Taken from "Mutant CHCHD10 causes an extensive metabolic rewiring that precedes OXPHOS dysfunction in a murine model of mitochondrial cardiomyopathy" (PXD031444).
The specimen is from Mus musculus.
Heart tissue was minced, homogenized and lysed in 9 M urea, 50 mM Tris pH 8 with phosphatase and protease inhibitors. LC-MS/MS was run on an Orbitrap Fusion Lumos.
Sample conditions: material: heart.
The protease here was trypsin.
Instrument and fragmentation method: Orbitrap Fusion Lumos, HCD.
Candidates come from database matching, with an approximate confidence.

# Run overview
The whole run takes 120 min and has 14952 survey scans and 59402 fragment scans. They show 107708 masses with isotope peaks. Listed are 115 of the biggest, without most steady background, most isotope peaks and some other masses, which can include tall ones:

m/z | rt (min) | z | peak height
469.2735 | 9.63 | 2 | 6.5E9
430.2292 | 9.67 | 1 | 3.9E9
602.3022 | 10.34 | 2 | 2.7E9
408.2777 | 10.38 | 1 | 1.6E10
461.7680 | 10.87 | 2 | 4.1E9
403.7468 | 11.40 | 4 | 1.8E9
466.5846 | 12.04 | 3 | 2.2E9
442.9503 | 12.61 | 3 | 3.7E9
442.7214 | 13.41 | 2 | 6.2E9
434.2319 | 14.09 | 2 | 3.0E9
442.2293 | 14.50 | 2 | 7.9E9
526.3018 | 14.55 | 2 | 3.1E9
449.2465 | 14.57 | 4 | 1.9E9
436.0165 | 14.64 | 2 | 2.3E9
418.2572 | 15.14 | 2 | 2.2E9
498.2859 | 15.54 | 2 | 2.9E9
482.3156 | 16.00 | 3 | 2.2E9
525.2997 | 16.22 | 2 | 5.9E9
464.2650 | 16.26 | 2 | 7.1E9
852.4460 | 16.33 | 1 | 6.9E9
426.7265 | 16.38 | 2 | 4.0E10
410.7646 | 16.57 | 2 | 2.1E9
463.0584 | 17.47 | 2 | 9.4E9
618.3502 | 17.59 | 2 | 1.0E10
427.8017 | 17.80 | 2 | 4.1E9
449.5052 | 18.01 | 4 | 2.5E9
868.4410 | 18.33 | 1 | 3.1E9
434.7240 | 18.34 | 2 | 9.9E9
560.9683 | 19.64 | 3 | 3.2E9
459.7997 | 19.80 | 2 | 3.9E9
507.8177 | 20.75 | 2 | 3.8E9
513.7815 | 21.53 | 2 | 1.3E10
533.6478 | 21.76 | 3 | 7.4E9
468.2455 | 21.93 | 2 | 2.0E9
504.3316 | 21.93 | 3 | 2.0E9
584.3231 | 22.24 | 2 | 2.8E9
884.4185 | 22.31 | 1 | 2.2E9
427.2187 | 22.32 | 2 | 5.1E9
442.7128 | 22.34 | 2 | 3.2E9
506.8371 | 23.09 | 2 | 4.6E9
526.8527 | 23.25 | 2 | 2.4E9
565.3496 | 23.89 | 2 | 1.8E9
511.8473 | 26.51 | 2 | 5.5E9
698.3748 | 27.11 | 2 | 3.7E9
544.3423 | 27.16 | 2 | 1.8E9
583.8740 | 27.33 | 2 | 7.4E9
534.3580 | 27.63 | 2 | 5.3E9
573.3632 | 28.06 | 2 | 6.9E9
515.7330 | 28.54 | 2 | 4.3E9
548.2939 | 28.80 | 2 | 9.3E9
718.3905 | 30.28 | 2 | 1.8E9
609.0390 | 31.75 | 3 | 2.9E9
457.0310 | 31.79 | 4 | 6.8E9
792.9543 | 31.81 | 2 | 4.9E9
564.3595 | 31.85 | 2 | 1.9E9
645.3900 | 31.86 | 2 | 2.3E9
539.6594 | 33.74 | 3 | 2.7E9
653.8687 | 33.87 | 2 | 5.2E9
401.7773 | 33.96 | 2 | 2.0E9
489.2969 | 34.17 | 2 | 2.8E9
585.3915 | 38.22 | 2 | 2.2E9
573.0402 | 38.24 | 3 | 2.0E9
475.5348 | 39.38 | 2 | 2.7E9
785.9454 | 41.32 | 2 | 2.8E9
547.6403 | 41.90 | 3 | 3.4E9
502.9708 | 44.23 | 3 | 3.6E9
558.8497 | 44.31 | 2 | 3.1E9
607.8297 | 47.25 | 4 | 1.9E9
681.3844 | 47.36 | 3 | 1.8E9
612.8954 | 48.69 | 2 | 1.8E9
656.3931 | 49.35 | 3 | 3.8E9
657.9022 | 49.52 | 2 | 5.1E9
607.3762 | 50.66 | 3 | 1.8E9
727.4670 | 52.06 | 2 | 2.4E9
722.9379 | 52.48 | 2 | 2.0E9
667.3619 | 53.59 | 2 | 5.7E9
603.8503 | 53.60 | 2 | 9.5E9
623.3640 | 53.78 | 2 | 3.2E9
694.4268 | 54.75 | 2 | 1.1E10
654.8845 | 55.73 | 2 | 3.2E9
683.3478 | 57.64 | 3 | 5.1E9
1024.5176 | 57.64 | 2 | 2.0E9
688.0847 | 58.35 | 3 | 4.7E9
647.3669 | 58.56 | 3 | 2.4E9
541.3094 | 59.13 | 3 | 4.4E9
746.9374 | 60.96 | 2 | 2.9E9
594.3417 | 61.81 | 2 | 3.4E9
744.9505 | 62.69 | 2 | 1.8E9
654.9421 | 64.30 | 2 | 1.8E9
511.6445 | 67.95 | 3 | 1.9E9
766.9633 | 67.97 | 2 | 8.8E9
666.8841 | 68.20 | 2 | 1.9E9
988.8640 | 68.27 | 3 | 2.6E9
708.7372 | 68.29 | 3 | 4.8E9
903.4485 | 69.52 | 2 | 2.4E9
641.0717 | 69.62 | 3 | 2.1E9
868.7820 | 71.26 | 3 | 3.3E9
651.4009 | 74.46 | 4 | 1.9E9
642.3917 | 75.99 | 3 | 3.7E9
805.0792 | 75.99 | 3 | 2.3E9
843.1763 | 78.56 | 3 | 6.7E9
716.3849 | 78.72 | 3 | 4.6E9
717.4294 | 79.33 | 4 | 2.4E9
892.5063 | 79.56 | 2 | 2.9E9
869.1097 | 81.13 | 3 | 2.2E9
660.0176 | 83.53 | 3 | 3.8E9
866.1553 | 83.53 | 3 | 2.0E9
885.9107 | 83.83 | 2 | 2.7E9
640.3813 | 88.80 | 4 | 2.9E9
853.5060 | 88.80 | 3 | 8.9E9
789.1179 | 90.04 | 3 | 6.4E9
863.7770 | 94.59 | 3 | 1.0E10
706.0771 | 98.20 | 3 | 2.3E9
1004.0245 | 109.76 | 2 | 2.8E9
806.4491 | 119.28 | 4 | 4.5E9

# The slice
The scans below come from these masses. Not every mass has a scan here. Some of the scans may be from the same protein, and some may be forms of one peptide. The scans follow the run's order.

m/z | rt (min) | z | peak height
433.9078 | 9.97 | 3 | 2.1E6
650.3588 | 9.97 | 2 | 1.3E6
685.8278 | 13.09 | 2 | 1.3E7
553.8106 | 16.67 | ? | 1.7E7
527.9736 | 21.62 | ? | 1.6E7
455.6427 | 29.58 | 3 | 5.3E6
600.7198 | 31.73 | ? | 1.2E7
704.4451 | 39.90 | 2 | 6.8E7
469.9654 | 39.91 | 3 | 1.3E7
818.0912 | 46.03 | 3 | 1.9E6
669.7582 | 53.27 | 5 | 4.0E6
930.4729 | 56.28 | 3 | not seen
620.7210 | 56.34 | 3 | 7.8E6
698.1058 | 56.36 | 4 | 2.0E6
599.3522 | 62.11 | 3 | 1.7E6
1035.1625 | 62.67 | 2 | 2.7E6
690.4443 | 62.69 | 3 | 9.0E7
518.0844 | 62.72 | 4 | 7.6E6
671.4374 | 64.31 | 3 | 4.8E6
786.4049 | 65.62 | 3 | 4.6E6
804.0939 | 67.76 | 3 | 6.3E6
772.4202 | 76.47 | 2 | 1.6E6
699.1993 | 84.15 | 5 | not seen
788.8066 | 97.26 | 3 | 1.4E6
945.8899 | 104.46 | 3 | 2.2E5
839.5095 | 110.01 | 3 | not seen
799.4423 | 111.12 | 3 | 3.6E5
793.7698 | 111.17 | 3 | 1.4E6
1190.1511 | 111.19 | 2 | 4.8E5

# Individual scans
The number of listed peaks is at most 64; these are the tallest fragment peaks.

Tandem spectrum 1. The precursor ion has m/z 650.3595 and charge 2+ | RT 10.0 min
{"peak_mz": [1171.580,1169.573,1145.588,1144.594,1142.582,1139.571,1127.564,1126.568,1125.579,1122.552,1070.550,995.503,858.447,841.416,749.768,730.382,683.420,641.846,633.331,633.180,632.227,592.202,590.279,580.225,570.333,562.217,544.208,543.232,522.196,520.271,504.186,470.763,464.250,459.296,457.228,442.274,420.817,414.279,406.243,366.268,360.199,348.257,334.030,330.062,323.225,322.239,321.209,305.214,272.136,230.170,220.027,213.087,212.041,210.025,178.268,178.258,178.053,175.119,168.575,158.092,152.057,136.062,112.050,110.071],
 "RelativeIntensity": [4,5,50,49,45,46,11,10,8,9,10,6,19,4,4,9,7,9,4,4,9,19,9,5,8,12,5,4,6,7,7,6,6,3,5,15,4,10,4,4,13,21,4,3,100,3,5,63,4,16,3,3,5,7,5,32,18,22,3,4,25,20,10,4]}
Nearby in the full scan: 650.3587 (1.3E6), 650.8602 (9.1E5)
Explained peaks:
y1 175.12
y3 360.20
y6 730.38
y7 858.45
b1 442.27
b2 570.33
b3 683.42
b4(2+) 406.24
b5(2+) 470.76
y1-17 158.09
y2-17 272.14
y7-17 841.42
a1 414.28
precursor-17(2+) 641.85
immonium H 110.07
whole tag 305.21
Ranked matches:
1) [TMTpro]-HQLQEANR (99%)
Source protein: Clustered mitochondria protein homolog (Cluh, Q5SW19)

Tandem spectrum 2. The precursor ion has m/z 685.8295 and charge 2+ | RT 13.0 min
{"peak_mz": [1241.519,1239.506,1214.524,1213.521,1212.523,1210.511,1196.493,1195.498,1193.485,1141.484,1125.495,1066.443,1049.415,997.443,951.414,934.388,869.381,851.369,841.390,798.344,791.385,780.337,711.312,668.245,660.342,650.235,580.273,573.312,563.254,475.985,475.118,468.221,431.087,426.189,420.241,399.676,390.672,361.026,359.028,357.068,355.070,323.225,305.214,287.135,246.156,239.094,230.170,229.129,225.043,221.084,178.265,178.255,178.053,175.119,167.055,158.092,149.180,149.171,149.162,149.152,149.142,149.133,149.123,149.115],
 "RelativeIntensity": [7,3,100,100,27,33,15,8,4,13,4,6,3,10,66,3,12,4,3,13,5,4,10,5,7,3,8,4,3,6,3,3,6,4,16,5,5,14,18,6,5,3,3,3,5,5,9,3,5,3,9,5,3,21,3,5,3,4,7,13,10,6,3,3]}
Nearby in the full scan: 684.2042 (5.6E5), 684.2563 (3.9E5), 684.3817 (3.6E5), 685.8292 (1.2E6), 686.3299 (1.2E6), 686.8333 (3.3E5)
Explained peaks:
y1 175.12
y2 246.16
y5 573.31
y6 660.34
y7 791.39
y8 951.41
b1 420.24
b2 580.27
b3 711.31
b4 798.34
b5 869.38
b6 997.44
b7 1125.50
y1-17 158.09
y2-17 229.13
y8-17 934.39
b4-18 780.34
b5-18 851.37
a5 841.39
internal-SAQ 287.14
whole tag 305.21
Ranked matches:
1) [TMTpro]-DC[Carbamidomethyl]MSAQQAR (99%)
Source protein: Cytochrome c oxidase assembly factor 4 homolog, mitochondrial (COA4, Q8BT51)

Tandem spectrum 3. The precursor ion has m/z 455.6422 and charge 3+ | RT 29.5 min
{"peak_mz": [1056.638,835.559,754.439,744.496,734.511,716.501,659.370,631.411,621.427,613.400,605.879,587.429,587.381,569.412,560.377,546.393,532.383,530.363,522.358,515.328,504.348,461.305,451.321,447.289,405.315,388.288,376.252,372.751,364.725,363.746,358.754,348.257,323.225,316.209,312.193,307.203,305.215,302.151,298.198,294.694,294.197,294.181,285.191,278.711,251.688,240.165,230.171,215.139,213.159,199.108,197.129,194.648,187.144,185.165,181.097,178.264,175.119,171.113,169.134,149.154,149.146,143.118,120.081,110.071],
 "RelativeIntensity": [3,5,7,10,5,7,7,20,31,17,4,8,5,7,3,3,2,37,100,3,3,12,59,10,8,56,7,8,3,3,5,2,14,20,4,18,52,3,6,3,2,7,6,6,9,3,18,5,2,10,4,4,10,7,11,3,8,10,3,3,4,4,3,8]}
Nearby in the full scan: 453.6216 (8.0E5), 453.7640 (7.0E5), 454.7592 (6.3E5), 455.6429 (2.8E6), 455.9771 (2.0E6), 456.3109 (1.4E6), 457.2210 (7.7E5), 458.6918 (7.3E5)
Explained peaks:
y1 451.32
y2 522.36
y3 621.43
y4 734.51
y5 835.56
b2 530.36
b3 631.41
b3(2+) 316.21
b4 744.50
b4(2+) 372.75
y2-18 504.35
y4-18 716.50
b3-18 613.40
b3-18(2+) 307.20
b4-18(2+) 363.75
a1 405.32
internal-VA-28 143.12
internal-VA 171.11
internal-PT-18 181.10
internal-LV-28 185.17
internal-TL-28 187.14
internal-TL-18 197.13
internal-PT 199.11
internal-LV 213.16
internal-TL 215.14
internal-PTL-18 294.18
internal-PTL 312.19
whole tag 305.22
Ranked matches:
1) K[TMTpro]PTLVAK[TMTpro] (85%)
Source protein: Elongation factor 1-delta (Eef1d, P57776)

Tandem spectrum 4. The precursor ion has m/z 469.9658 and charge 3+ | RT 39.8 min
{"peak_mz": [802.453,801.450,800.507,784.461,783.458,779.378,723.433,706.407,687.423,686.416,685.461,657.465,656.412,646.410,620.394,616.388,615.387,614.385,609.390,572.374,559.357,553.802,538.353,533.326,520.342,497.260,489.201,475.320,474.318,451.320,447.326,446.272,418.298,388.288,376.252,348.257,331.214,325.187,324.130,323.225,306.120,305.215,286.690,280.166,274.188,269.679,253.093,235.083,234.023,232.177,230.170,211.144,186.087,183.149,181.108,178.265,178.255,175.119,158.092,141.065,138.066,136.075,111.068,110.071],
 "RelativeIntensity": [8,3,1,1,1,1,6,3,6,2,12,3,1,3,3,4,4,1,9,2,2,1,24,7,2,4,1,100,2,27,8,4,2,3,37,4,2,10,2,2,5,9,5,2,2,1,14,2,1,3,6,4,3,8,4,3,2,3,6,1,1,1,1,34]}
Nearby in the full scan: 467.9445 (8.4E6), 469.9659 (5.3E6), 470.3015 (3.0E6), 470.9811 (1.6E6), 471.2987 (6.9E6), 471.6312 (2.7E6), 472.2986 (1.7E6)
Explained peaks:
y1 451.32
y2 538.35
y2(2+) 269.68
y3 609.39
y4 723.43
b1 376.25
b2 475.32
b3 572.37
b4 685.46
y2-18 520.34
y4-17 706.41
a1 348.26
a2 447.33
a4 657.47
internal-NA-28 158.09
internal-PL-28 183.15
internal-NA 186.09
internal-PL 211.14
internal-PLN 325.19
whole tag 305.22
Ranked matches:
1) [TMTpro]-AVPLNASK[TMTpro] (99%)
Source protein: Vesicle-associated membrane protein-associated protein A (Vapa, Q9WV55)

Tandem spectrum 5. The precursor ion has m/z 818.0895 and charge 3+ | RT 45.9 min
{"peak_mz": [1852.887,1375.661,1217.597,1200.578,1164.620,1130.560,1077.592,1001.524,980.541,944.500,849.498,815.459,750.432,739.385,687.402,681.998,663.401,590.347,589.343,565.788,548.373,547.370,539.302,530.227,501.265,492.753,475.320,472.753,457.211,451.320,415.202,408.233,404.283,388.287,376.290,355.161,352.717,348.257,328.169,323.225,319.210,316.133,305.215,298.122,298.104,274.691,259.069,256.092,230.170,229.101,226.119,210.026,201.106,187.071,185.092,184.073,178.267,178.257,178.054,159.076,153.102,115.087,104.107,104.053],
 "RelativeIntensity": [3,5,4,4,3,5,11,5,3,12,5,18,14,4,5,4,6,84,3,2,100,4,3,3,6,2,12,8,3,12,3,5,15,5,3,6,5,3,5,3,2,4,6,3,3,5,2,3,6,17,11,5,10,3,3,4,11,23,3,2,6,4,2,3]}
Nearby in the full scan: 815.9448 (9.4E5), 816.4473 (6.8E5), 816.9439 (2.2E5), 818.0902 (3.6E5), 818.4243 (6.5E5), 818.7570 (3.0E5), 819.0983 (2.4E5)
Explained peaks:
y1 451.32
y2 548.37
y2(2+) 274.69
y3 663.40
y4 750.43
y5 849.50
y6 980.54
y7 1077.59
y7(2+) 539.30
y8 1164.62
b1 404.28
b2 475.32
b3 590.35
b4 687.40
b5 815.46
b6 944.50
b7 1001.52
b8 1130.56
b9 1217.60
b11 1375.66
b9-17 1200.58
a1 376.29
internal-SA 159.08
internal-SP 185.09
internal-AD 187.07
internal-PM-28 201.11
internal-PQ 226.12
internal-PM 229.10
internal-SPM-18 298.12
internal-SPM 316.13
internal-PMV 328.17
internal-PQE 355.16
internal-SPMV 415.20
internal-PMVSD 530.23
immonium M 104.05
whole tag 305.22
Ranked matches:
1) [TMTpro]-VADPQEGESASPMVSDPK[TMTpro] (99%)
Source protein: Tetratricopeptide repeat protein 1 (Ttc1, Q91Z38)

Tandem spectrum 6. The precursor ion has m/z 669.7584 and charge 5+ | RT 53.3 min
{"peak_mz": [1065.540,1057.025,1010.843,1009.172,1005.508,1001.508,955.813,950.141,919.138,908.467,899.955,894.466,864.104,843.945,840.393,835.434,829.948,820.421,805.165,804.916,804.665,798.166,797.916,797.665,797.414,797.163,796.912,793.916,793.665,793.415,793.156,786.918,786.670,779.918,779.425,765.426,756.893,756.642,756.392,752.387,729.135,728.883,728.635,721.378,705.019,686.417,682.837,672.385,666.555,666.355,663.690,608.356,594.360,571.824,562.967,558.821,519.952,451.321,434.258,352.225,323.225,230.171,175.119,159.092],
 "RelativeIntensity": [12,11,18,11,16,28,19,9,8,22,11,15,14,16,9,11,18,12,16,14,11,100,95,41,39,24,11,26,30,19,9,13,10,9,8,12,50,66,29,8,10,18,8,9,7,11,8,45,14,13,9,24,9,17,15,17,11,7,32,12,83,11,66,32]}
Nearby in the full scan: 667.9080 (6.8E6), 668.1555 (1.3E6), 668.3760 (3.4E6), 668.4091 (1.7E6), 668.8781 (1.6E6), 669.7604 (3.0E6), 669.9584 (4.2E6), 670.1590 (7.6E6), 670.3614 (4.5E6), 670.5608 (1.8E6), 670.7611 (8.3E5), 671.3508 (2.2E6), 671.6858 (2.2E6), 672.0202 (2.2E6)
Explained peaks: -
Ranked matches: no peptide assigned

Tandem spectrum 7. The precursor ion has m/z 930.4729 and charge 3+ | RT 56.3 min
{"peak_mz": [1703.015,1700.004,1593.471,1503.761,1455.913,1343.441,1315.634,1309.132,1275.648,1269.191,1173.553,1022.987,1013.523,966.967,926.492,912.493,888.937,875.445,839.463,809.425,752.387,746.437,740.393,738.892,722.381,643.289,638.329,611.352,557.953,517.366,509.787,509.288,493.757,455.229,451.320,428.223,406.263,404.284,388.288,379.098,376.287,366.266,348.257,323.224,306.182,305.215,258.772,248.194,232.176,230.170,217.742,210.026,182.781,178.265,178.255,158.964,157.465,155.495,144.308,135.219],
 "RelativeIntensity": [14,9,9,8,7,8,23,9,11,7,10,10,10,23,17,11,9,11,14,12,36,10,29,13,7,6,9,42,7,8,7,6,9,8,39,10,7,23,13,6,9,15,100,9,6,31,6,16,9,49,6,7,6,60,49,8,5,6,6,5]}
Explained peaks:
y1 451.32
y2 611.35
y2(2+) 306.18
y3 740.39
y4 839.46
y5 926.49
y6 1013.52
y7 1173.55
b1 404.28
b2 517.37
b4 746.44
b6(2+) 509.29
b8 1275.65
b8(2+) 638.33
b10 1503.76
b10(2+) 752.39
b12(2+) 888.94
y3-18 722.38
b14-18(2+) 966.97
a1 376.29
whole tag 305.22
b6(2+) isotope 509.79
Ranked matches:
1) [TMTpro]-VLNDRDEEVELC[Carbamidomethyl]SSVEC[Carbamidomethyl]K[TMTpro] (99%)
Source protein: Clustered mitochondria protein homolog (Cluh, Q5SW19)

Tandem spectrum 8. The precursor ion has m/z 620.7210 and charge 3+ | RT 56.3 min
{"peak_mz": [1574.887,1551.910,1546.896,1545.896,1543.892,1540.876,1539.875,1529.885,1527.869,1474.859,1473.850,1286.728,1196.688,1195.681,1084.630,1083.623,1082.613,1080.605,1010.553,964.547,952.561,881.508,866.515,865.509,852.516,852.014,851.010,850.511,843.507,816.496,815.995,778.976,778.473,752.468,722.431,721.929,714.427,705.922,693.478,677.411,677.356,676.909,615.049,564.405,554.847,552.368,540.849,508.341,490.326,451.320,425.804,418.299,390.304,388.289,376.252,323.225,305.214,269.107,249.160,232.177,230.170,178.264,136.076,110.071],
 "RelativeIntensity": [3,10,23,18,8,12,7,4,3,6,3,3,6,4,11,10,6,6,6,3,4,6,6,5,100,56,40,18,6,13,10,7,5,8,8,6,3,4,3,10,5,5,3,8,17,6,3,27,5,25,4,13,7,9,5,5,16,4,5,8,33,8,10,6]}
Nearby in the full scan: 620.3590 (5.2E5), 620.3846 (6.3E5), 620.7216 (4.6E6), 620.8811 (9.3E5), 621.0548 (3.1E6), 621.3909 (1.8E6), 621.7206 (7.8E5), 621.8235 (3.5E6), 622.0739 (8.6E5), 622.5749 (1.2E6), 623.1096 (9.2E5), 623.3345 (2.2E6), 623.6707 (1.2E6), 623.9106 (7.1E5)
Explained peaks:
y1 451.32
y2 508.34
y4 752.47
y5 881.51
y6 1010.55
y7(2+) 721.93
b1 418.30
b2(2+) 425.80
b3(2+) 490.33
b4(2+) 554.85
b6(2+) 676.91
a1 390.30
precursor-17(3+) 615.05
whole tag 305.21
y7(2+) isotope 722.43
Ranked matches:
1) [TMTpro]-LK[TMTpro]EEMLGK[TMTpro] (99%)
Source protein: Tetratricopeptide repeat protein 1 (Ttc1, Q91Z38)

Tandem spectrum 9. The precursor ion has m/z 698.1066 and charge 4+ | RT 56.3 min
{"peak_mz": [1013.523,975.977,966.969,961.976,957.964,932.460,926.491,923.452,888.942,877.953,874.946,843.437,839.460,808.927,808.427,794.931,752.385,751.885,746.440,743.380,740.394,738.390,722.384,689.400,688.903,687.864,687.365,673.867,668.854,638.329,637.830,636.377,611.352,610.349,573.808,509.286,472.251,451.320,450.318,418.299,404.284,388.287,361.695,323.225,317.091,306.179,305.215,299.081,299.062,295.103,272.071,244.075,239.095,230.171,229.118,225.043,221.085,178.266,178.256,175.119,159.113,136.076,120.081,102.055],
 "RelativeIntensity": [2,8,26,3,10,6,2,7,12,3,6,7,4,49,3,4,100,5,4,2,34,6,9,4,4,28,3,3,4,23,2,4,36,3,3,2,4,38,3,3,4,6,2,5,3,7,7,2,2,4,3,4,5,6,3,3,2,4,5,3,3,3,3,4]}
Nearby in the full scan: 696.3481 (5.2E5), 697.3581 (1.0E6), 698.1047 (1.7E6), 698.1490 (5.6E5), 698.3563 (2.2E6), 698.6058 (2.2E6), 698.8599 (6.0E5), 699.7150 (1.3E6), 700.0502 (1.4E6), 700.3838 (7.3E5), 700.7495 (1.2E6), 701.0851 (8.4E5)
Same neutral mass as scan 7, in a different charge state and at about the same time. Recurring here: that scan's b12(2+), y1, y2, y2(2+), y3, y4, y5 and y6.
Explained peaks:
y1 451.32
y2 611.35
y2(2+) 306.18
y3 740.39
y4 839.46
y5 926.49
y6 1013.52
b1 404.28
b4 746.44
b6(2+) 509.29
b7(2+) 573.81
b8(2+) 638.33
b9(2+) 687.86
b10(2+) 752.39
b11(2+) 808.93
b12(2+) 888.94
b13(2+) 932.46
b14(2+) 975.98
y3-18 722.38
y3-18(2+) 361.70
b10-18(2+) 743.38
b13-18(2+) 923.45
b14-18(2+) 966.97
internal-EV 229.12
immonium E 102.06
whole tag 305.22
Ranked matches:
1) [TMTpro]-VLNDRDEEVELC[Carbamidomethyl]SSVEC[Carbamidomethyl]K[TMTpro] (99%)
Source protein: Clustered mitochondria protein homolog (Cluh, Q5SW19)

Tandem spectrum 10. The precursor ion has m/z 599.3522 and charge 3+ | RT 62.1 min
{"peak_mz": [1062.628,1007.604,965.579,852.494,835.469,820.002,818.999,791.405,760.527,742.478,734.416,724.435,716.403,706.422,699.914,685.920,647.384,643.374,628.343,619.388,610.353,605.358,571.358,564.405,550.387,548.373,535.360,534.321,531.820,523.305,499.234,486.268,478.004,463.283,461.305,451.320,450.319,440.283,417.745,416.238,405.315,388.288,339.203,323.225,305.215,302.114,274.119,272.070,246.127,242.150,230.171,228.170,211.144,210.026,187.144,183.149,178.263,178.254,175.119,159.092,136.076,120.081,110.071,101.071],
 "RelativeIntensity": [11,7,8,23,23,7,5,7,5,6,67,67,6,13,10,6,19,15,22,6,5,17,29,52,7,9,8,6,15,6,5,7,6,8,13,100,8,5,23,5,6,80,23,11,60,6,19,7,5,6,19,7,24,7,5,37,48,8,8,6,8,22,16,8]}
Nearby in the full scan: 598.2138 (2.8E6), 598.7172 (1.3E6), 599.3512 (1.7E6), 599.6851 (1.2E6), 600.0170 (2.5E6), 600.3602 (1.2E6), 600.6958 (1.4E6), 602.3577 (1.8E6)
Explained peaks:
y1 451.32
y2 564.41
y3 724.44
y4 852.49
y5 965.58
y6 1062.63
y6(2+) 531.82
b2 302.11
b3 734.42
b4(2+) 416.24
y4-17 835.47
y6-17(2+) 523.31
b3-18 716.40
a2 274.12
a3 706.42
internal-PLQ 339.20
internal-PLQC[Carbamidomethyl] 499.23
immonium Q 101.07
immonium W 159.09
whole tag 305.22
Ranked matches:
1) DWK[TMTpro]PLQC[Carbamidomethyl]LK[TMTpro] (99%)
Source protein: Clustered mitochondria protein homolog (Cluh, Q5SW19)

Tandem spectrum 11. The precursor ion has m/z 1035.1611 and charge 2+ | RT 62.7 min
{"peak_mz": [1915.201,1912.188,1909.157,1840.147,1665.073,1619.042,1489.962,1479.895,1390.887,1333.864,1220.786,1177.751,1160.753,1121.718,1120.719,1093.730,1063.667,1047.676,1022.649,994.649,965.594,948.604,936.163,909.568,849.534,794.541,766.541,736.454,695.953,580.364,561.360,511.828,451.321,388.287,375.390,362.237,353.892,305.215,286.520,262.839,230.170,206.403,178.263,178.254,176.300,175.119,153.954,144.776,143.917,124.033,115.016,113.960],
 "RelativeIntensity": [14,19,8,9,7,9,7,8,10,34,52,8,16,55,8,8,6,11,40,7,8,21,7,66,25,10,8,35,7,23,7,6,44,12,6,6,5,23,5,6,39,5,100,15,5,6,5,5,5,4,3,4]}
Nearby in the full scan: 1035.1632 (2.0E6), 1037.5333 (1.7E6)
Explained peaks:
y1 451.32
y2 580.36
y4 736.45
y5 849.53
y6 948.60
y7 1047.68
y8 1160.75
b1 362.24
b2 794.54
b3 909.57
b4 1022.65
b5 1121.72
b5(2+) 561.36
b6 1220.79
b7 1333.86
b8 1390.89
b8(2+) 695.95
b9 1489.96
a2 766.54
a4 994.65
a5 1093.73
whole tag 305.22
Ranked matches:
1) [TMTpro]-GK[TMTpro]DIVVLGVEK[TMTpro] (99%)
Source protein: Proteasome subunit alpha type-7 (Psma7, Q9Z2U0)

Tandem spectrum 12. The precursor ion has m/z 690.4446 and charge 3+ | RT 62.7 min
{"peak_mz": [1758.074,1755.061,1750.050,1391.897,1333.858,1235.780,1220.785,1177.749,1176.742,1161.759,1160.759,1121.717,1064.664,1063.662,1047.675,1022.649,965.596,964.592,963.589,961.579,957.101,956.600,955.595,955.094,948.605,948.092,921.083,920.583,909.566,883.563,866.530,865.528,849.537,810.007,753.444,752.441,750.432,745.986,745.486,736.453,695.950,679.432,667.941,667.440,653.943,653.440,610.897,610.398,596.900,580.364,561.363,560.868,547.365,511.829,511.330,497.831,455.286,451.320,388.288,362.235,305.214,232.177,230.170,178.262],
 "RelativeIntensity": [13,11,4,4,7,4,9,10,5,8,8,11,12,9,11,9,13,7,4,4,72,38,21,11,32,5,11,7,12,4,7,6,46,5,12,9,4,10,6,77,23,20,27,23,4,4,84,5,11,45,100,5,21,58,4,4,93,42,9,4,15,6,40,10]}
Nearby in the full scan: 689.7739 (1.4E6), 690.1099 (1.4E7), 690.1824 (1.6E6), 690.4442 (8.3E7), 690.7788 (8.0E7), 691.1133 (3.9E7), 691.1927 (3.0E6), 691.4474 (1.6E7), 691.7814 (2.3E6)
Same neutral mass as scan 11, in a different charge state and at about the same time. Shared peaks include scan 11's b8(2+), y1, y2, y4, y5, y6, y7 and y8.
Explained peaks:
y1 451.32
y2 580.36
y3 679.43
y4 736.45
y5 849.54
y6 948.61
y7 1047.68
y8 1160.76
b1 362.24
b3 909.57
b3(2+) 455.29
b4 1022.65
b4(2+) 511.83
b5 1121.72
b5(2+) 561.36
b6 1220.79
b6(2+) 610.90
b7(2+) 667.44
b8(2+) 695.95
b9(2+) 745.49
b10(2+) 810.01
whole tag 305.21
b7(2+) isotope 667.94
b9(2+) isotope 745.99
y8 isotope 1161.76
Ranked matches:
1) [TMTpro]-GK[TMTpro]DIVVLGVEK[TMTpro] (99%)
Source protein: Proteasome subunit alpha type-7 (Psma7, Q9Z2U0)

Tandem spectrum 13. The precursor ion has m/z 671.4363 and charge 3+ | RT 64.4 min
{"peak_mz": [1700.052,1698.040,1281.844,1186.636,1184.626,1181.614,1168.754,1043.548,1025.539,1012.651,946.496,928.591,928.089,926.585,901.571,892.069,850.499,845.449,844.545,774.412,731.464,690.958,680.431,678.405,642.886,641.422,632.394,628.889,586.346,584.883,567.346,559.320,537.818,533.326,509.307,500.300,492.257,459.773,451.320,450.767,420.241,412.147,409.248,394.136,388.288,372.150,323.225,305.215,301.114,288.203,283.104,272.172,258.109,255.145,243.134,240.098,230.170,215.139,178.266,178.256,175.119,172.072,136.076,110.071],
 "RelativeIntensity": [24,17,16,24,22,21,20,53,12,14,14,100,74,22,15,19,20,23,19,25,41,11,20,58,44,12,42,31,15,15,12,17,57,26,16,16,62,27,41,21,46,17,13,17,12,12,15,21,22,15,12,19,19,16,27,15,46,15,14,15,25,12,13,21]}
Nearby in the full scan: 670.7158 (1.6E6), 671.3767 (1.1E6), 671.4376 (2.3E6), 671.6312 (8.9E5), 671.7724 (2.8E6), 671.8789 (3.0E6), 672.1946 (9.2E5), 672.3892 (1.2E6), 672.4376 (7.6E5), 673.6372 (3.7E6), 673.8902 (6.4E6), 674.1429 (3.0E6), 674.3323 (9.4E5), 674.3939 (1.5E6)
Explained peaks:
y1 451.32
y5 1168.75
y5(2+) 584.88
y6 1281.84
y6(2+) 641.42
y7(2+) 690.96
b1 420.24
b2 533.33
b3 632.39
b4 731.46
b5 844.55
b6 901.57
whole tag 305.22
Ranked matches:
1) [TMTpro]-DIVVLGVEK[TMTpro]K[TMTpro] (99%)
Source protein: Proteasome subunit alpha type-7 (Psma7, Q9Z2U0)

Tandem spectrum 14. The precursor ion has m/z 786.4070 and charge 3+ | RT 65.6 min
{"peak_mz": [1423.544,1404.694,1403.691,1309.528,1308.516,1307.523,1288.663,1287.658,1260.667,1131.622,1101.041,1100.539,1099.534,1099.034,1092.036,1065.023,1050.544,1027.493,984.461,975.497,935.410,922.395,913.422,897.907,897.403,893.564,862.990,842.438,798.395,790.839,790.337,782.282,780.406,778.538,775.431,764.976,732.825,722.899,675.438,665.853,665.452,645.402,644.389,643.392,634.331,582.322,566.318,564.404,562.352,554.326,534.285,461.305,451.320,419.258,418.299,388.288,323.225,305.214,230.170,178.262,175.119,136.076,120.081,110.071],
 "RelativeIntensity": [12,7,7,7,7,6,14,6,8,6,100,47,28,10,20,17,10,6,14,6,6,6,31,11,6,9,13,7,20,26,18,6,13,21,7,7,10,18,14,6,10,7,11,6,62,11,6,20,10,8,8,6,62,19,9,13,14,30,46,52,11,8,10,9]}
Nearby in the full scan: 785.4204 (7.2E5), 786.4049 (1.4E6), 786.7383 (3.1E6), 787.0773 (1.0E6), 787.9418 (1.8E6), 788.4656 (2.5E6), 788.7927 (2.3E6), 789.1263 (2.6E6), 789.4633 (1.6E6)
Explained peaks:
y1 451.32
y2 564.40
y3 665.45
y4 778.54
y5 893.56
y7 1131.62
y7(2+) 566.32
y8 1260.67
y10(2+) 722.90
y11(2+) 780.41
b1 419.26
b2 582.32
b4 798.40
b5 913.42
b6 984.46
a2 554.33
immonium Y 136.08
whole tag 305.21
Ranked matches:
1) [TMTpro]-NYTDDAIETDDLTIK[TMTpro], carrying a sodium ion in place of a proton (+21.982 Da) at an undetermined site (90%)
Source protein: Proteasome subunit alpha type-7 (Psma7, Q9Z2U0)

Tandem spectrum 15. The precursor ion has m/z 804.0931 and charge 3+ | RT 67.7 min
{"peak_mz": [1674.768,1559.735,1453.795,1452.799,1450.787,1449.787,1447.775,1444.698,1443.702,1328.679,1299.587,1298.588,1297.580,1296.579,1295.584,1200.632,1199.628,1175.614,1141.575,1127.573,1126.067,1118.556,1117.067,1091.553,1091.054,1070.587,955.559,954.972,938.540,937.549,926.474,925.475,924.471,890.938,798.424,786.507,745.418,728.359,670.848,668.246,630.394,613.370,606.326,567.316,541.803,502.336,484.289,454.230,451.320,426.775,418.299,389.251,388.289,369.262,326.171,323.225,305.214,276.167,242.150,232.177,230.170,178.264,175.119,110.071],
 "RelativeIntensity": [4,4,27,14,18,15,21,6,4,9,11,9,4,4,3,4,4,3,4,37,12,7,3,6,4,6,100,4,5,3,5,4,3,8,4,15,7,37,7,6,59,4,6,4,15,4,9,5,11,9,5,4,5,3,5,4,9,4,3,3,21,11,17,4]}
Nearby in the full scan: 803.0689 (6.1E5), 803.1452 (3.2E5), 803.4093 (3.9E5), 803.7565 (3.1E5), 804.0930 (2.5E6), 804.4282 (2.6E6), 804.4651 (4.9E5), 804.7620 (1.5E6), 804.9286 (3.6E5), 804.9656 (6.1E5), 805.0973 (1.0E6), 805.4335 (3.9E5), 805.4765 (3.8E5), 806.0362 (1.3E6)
Explained peaks:
y1 175.12
y2 276.17
y3 389.25
y4 502.34
y5 630.39
y6 745.42
y8 955.56
y9 1070.59
y10 1199.63
y11 1328.68
y12 1443.70
b1(2+) 369.26
b2(2+) 426.78
b3(2+) 484.29
b4(2+) 541.80
b5(2+) 606.33
b6(2+) 670.85
b7(2+) 728.36
b10(2+) 890.94
b11(2+) 954.97
y5-17 613.37
y8-18 937.55
y8-17 938.54
precursor-17(3+) 798.42
internal-QL 242.15
internal-DPL 326.17
internal-PLDQ 454.23
internal-PLDQL 567.32
whole tag 305.21
y10 isotope 1200.63
y12 isotope 1444.70
Ranked matches:
1) [TMTpro]-K[TMTpro]DDDEEDPLDQLITR (99%)
Source protein: Cytochrome c oxidase assembly factor 4 homolog, mitochondrial (COA4, Q8BT51)

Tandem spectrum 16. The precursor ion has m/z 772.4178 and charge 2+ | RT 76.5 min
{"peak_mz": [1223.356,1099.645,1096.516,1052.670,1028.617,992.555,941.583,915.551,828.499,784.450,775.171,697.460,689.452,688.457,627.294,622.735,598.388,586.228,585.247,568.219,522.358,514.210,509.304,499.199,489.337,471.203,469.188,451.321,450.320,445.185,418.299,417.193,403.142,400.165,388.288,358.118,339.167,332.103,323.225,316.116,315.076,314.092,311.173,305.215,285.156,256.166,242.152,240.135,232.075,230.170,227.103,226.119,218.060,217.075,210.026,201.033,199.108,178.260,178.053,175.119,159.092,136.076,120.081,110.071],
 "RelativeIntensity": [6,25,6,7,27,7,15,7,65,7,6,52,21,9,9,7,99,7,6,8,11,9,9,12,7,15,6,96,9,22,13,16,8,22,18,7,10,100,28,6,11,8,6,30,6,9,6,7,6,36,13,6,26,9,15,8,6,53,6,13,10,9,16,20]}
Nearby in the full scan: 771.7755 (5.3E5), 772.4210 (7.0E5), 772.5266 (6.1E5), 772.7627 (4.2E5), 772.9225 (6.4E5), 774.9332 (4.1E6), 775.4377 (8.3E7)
Explained peaks:
y1 451.32
y2 598.39
y3 697.46
y4 828.50
y5 941.58
y6 1028.62
y7 1099.65
b2 218.06
b3 332.10
b4 445.19
b3-18 314.09
b3-17 315.08
b5-17 499.20
b6-18 585.25
b6-17 586.23
a4 417.19
internal-GNI 285.16
immonium F 120.08
whole tag 305.22
Ranked matches:
1) C[Carbamidomethyl]GNIASIMVFK[TMTpro] (99%)
Source protein: Serine/threonine-protein phosphatase 6 catalytic subunit (Ppp6c, Q9CQR6)

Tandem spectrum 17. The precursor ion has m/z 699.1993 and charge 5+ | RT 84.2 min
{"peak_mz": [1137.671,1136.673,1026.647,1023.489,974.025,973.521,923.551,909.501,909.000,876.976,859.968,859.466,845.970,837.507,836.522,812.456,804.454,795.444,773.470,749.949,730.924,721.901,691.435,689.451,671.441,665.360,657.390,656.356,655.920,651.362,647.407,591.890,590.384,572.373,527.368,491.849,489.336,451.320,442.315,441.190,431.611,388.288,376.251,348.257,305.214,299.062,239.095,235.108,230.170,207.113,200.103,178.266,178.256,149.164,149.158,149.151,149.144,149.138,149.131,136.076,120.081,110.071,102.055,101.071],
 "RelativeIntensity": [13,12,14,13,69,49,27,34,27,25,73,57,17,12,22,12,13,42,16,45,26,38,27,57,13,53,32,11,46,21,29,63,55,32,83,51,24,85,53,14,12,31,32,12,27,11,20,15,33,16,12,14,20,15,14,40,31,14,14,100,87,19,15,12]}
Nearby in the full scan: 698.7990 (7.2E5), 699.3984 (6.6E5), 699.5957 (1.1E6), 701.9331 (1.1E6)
Explained peaks:
y1 451.32
y2(2+) 442.32
y3(2+) 491.85
y4(2+) 527.37
y5(2+) 591.89
y6(2+) 655.92
y7(2+) 691.44
b1 376.25
b2 489.34
b3 590.38
b4 689.45
b5 836.52
b6 923.55
b10(2+) 665.36
b11(2+) 721.90
b12(2+) 795.44
b13(2+) 859.47
b14(2+) 909.00
b15(2+) 973.52
y6-17(2+) 647.41
b3-18 572.37
b4-18 671.44
b10-18(2+) 656.36
a1 348.26
internal-AQ 200.10
internal-FS-28 207.11
internal-FS 235.11
immonium Q 101.07
immonium E 102.06
immonium H 110.07
immonium F 120.08
immonium Y 136.08
whole tag 305.21
b13(2+) isotope 859.97
b14(2+) isotope 909.50
b15(2+) isotope 974.03
Ranked matches:
1) [TMTpro]-AITVFSPDGHLFQVEYAQEAVK[TMTpro]K[TMTpro] isolated at M+2 (99%)
Source protein: Proteasome subunit alpha type-7 (Psma7, Q9Z2U0) (or a close relative)

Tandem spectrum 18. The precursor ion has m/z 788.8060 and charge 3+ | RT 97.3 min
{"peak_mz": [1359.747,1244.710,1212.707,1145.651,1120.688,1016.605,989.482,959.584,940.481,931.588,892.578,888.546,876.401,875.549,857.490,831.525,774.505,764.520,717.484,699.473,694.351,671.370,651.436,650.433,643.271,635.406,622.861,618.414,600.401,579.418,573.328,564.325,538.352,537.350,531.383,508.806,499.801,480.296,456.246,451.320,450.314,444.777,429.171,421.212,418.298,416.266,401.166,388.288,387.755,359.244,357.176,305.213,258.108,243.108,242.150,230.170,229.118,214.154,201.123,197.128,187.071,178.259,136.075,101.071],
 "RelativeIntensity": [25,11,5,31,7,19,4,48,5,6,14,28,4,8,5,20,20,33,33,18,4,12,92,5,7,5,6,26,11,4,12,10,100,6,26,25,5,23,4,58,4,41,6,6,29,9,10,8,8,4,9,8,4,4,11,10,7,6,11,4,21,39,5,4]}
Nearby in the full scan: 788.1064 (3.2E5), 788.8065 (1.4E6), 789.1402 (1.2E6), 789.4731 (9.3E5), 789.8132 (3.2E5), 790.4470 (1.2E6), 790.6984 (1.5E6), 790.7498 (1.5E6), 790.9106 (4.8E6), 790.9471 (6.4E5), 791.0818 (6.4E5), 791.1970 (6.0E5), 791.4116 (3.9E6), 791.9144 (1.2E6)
Explained peaks:
y1 451.32
y2 538.35
y3 651.44
y4 764.52
y5 892.58
y7 1120.69
b1 418.30
b2 531.38
b3 618.41
b4 717.48
b5 774.51
b6 831.53
b7 888.55
b8 959.58
b9 1016.61
b10 1145.65
b11 1244.71
b12 1359.75
y5-17 875.55
b3-18 600.40
b4-18 699.47
a8 931.59
internal-GE 187.07
internal-LS 201.12
internal-LQ-28 214.15
internal-EV 229.12
internal-LQ 242.15
internal-GGGA 243.11
internal-AGE 258.11
internal-DLQ 357.18
internal-GEVD 401.17
internal-VDLQ 456.25
immonium Q 101.07
whole tag 305.21
Ranked matches:
1) [TMTpro]-ILSVGGGAGEVDLQILSK[TMTpro] (99%)
Source protein: Histamine N-methyltransferase (Hnmt, Q91VF2)

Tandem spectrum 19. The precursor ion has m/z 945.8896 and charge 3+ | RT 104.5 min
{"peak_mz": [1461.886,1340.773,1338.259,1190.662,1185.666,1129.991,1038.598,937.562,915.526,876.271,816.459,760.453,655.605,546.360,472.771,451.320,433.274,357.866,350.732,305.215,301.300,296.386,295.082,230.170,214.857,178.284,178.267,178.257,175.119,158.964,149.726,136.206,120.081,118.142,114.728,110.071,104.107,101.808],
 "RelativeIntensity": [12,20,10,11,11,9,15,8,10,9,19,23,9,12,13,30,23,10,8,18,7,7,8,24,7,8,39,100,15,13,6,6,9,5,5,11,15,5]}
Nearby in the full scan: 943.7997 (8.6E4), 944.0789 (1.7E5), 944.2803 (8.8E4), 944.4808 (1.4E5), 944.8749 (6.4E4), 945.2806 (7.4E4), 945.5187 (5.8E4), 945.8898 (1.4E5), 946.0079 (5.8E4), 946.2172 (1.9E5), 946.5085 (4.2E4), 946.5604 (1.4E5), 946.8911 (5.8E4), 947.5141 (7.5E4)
Explained peaks:
y1 175.12
y8 816.46
y9 915.53
y11 1461.89
y15(2+) 937.56
y17(2+) 1038.60
b1 433.27
b2 546.36
b4 760.45
b8 1190.66
whole tag 305.22
Ranked matches:
1) [TMTpro]-QLVDTTVELANK[TMTpro]VGAAEIISR (90%)
Source protein: Splicing factor 3B subunit 1 (Sf3b1, Q99NB9)

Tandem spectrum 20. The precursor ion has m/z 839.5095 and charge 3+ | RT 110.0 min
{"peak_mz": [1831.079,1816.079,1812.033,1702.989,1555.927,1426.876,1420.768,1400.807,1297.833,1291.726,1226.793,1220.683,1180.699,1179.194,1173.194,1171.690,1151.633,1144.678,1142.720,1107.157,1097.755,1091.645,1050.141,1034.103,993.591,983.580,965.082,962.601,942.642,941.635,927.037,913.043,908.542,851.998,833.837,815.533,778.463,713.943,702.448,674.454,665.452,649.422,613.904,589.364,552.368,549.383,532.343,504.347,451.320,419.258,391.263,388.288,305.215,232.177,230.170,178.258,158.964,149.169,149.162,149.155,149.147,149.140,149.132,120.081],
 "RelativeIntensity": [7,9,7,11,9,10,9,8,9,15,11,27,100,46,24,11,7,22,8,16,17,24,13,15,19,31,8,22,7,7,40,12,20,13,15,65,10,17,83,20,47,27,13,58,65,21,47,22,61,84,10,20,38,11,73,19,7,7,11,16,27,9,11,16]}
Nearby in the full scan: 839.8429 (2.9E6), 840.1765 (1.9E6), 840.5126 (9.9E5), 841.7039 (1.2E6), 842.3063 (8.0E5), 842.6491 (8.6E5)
Explained peaks:
y1 451.32
b2 532.34
b3 589.36
b4 702.45
b5 815.53
a2 504.35
a4 674.45
precursor-17(3+) 833.84
whole tag 305.22
Ranked matches:
1) [TMTpro]-VQGLLNTAATQLTSLIHK[TMTpro] (90%)
Source protein: Limbin (Evc2, Q8K1G2)
Probable second peptide in the scan: [TMTpro]-NIGILFEEAEK[TMTpro]LTK[TMTpro]/3 at m/z 839.84, with y2 552.37, y3 665.45, b6 962.60, b7 1091.65, y4 1097.76, b8 1220.68, y5 1226.79, b9 1291.73, y6 1297.83, b10 1420.77, y7 1426.88, y8 1555.93, y9 1702.99, y10 1816.08

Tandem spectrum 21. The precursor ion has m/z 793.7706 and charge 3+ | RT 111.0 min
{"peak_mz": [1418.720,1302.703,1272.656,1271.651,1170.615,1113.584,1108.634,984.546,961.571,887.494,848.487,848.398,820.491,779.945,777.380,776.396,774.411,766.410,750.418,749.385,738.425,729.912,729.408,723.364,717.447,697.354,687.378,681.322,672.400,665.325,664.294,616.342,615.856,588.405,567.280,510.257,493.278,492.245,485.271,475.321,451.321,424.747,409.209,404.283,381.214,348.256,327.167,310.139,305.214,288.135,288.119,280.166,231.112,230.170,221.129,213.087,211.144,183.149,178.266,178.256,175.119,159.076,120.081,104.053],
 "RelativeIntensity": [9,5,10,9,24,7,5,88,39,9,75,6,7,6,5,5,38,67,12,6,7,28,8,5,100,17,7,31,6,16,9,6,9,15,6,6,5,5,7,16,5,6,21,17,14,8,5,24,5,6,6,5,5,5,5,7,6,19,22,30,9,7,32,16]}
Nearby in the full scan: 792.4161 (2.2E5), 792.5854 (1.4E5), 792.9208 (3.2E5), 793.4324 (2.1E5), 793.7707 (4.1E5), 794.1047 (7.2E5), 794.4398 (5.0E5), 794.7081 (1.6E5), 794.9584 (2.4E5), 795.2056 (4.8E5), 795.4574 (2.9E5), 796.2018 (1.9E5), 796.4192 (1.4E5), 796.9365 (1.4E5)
Explained peaks:
y1 175.12
y5 616.34
y6 687.38
y7 774.41
y8 887.49
y9 984.55
y10 1113.58
y11 1170.62
y12 1271.65
y13 1418.72
y14(2+) 766.41
b1 404.28
b2 475.32
b3 588.41
b4 717.45
b5 848.49
b6 961.57
b7 1108.63
a5 820.49
internal-TG 159.08
internal-PI-28 183.15
internal-PI 211.14
internal-TGE 288.12
immonium M 104.05
immonium F 120.08
whole tag 305.21
y12 isotope 1272.66
Ranked matches:
1) [TMTpro]-VALEMLFTGEPISAQEALR (99%)
Source protein: Enoyl-CoA hydratase domain-containing protein 3, mitochondrial (Echdc3, Q9D7J9)

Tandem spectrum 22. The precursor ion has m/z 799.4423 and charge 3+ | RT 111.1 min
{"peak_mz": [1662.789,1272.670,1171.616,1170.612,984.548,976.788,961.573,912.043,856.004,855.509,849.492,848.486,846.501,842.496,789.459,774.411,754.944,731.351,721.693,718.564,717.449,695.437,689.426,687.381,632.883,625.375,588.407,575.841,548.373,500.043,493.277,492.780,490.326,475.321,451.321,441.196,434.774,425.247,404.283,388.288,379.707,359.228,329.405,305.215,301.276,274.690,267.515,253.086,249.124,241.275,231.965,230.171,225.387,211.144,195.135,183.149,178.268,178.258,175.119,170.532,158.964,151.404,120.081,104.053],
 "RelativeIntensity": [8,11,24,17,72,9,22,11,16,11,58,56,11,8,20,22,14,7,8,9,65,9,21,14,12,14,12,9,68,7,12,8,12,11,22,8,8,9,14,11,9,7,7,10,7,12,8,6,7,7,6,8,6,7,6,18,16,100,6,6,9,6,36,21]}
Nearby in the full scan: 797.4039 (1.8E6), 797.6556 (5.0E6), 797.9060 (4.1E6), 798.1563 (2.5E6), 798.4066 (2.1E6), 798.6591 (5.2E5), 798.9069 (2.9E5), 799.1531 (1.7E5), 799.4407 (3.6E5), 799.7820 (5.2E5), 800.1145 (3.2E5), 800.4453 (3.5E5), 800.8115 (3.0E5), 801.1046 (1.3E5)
Explained peaks:
y1 175.12
y6 687.38
y7 774.41
y9 984.55
y9(2+) 492.78
y11 1170.61
b1 404.28
b2 475.32
b3 588.41
b4 717.45
immonium M 104.05
immonium F 120.08
whole tag 305.22
y9(2+) isotope 493.28
y11 isotope 1171.62
Ranked matches:
1) [TMTpro]-VALEM[Oxidation]LFTGEPISAQEALR isolated at M+1 (90%)
Source protein: Enoyl-CoA hydratase domain-containing protein 3, mitochondrial (Echdc3, Q9D7J9)

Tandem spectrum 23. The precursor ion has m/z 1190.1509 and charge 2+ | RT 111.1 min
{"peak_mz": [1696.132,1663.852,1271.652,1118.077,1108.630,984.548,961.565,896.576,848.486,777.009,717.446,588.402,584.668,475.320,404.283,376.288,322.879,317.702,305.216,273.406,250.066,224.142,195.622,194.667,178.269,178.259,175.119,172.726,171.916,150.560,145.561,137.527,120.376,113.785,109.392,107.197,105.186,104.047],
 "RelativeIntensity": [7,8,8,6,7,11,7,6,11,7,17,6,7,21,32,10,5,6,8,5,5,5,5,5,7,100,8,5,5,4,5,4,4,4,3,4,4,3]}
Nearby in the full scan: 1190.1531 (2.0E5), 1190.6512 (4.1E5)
Same neutral mass as scan 21, at another charge and at about the same time. Recurring here: scan 21's b3, b4, b5, b6, b7, y1, y9 and y12.
Explained peaks:
y1 175.12
y9 984.55
y12 1271.65
b1 404.28
b2 475.32
b3 588.40
b4 717.45
b5 848.49
b6 961.57
b7 1108.63
a1 376.29
whole tag 305.22
Ranked matches:
1) [TMTpro]-VALEMLFTGEPISAQEALR (99%)
Source protein: Enoyl-CoA hydratase domain-containing protein 3, mitochondrial (Echdc3, Q9D7J9)

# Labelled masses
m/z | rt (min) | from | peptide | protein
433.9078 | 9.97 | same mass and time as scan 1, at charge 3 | [TMTpro]-HQLQEANR | Cluh
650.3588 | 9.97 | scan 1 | [TMTpro]-HQLQEANR | Cluh
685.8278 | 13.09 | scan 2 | [TMTpro]-DC[Carbamidomethyl]MSAQQAR | COA4
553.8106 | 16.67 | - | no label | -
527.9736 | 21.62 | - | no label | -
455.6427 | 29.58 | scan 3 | K[TMTpro]PTLVAK[TMTpro] | Eef1d
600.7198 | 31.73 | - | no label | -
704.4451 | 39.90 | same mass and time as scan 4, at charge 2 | [TMTpro]-AVPLNASK[TMTpro] | Vapa
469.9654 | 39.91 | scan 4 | [TMTpro]-AVPLNASK[TMTpro] | Vapa
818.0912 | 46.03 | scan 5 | [TMTpro]-VADPQEGESASPMVSDPK[TMTpro] | Ttc1
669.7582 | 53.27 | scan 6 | no label | -
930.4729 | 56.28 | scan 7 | [TMTpro]-VLNDRDEEVELC[Carbamidomethyl]SSVEC[Carbamidomethyl]K[TMTpro] | Cluh
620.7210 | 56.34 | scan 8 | [TMTpro]-LK[TMTpro]EEMLGK[TMTpro] | Ttc1
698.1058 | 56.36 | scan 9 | [TMTpro]-VLNDRDEEVELC[Carbamidomethyl]SSVEC[Carbamidomethyl]K[TMTpro] | Cluh
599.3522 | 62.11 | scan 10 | DWK[TMTpro]PLQC[Carbamidomethyl]LK[TMTpro] | Cluh
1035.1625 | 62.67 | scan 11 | [TMTpro]-GK[TMTpro]DIVVLGVEK[TMTpro] | Psma7
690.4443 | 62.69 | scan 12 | [TMTpro]-GK[TMTpro]DIVVLGVEK[TMTpro] | Psma7
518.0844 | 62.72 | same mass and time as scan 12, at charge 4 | [TMTpro]-GK[TMTpro]DIVVLGVEK[TMTpro] | Psma7
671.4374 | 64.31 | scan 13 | [TMTpro]-DIVVLGVEK[TMTpro]K[TMTpro] | Psma7
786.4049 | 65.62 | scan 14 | [TMTpro]-NYTDDAIETDDLTIK[TMTpro] and a sodium ion in place of a proton (+21.982 Da), position not fixed by the fragments | Psma7
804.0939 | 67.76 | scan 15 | [TMTpro]-K[TMTpro]DDDEEDPLDQLITR | COA4
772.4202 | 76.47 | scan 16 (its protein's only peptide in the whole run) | C[Carbamidomethyl]GNIASIMVFK[TMTpro] | Ppp6c (rests on one peptide)
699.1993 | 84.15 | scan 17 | [TMTpro]-AITVFSPDGHLFQVEYAQEAVK[TMTpro]K[TMTpro] isolated at M+2 | Psma7 (or a close relative)
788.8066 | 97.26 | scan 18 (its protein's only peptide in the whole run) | [TMTpro]-ILSVGGGAGEVDLQILSK[TMTpro] | Hnmt (rests on one peptide)
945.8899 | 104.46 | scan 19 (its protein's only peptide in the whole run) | [TMTpro]-QLVDTTVELANK[TMTpro]VGAAEIISR | Sf3b1 (rests on one peptide)
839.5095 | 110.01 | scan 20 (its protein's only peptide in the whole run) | [TMTpro]-VQGLLNTAATQLTSLIHK[TMTpro] | Evc2 (rests on one peptide)
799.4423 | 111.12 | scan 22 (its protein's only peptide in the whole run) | [TMTpro]-VALEM[Oxidation]LFTGEPISAQEALR isolated at M+1 | Echdc3 (rests on one peptide)
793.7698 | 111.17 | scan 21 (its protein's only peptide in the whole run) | [TMTpro]-VALEMLFTGEPISAQEALR | Echdc3 (rests on one peptide)
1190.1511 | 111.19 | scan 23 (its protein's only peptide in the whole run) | [TMTpro]-VALEMLFTGEPISAQEALR | Echdc3 (rests on one peptide)

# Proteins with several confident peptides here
- Scans 1, 7, 9 and 10: 3 peptides of Clustered mitochondria protein homolog (Cluh, Q5SW19). These scans cover residues 208-216, 535-552 and 1266-1273 of its 1315 residues.
- Scans 2 and 15: 2 peptides of Cytochrome c oxidase assembly factor 4 homolog, mitochondrial (COA4, Q8BT51). These scans cover residues 17-31 and 63-71 of its 87 residues.
- Scans 5 and 8: 2 peptides of Tetratricopeptide repeat protein 1 (Ttc1, Q91Z38). These scans cover residues 20-37 and 243-250 of its 292 residues.
- Scans 11, 12, 13, 14 and 17: 4 peptides of Proteasome subunit alpha type-7 (Psma7, Q9Z2U0). These scans cover residues 6-28, 37-48 and 175-189 of its 248 residues. 1 of the peptides could also come from a close relative.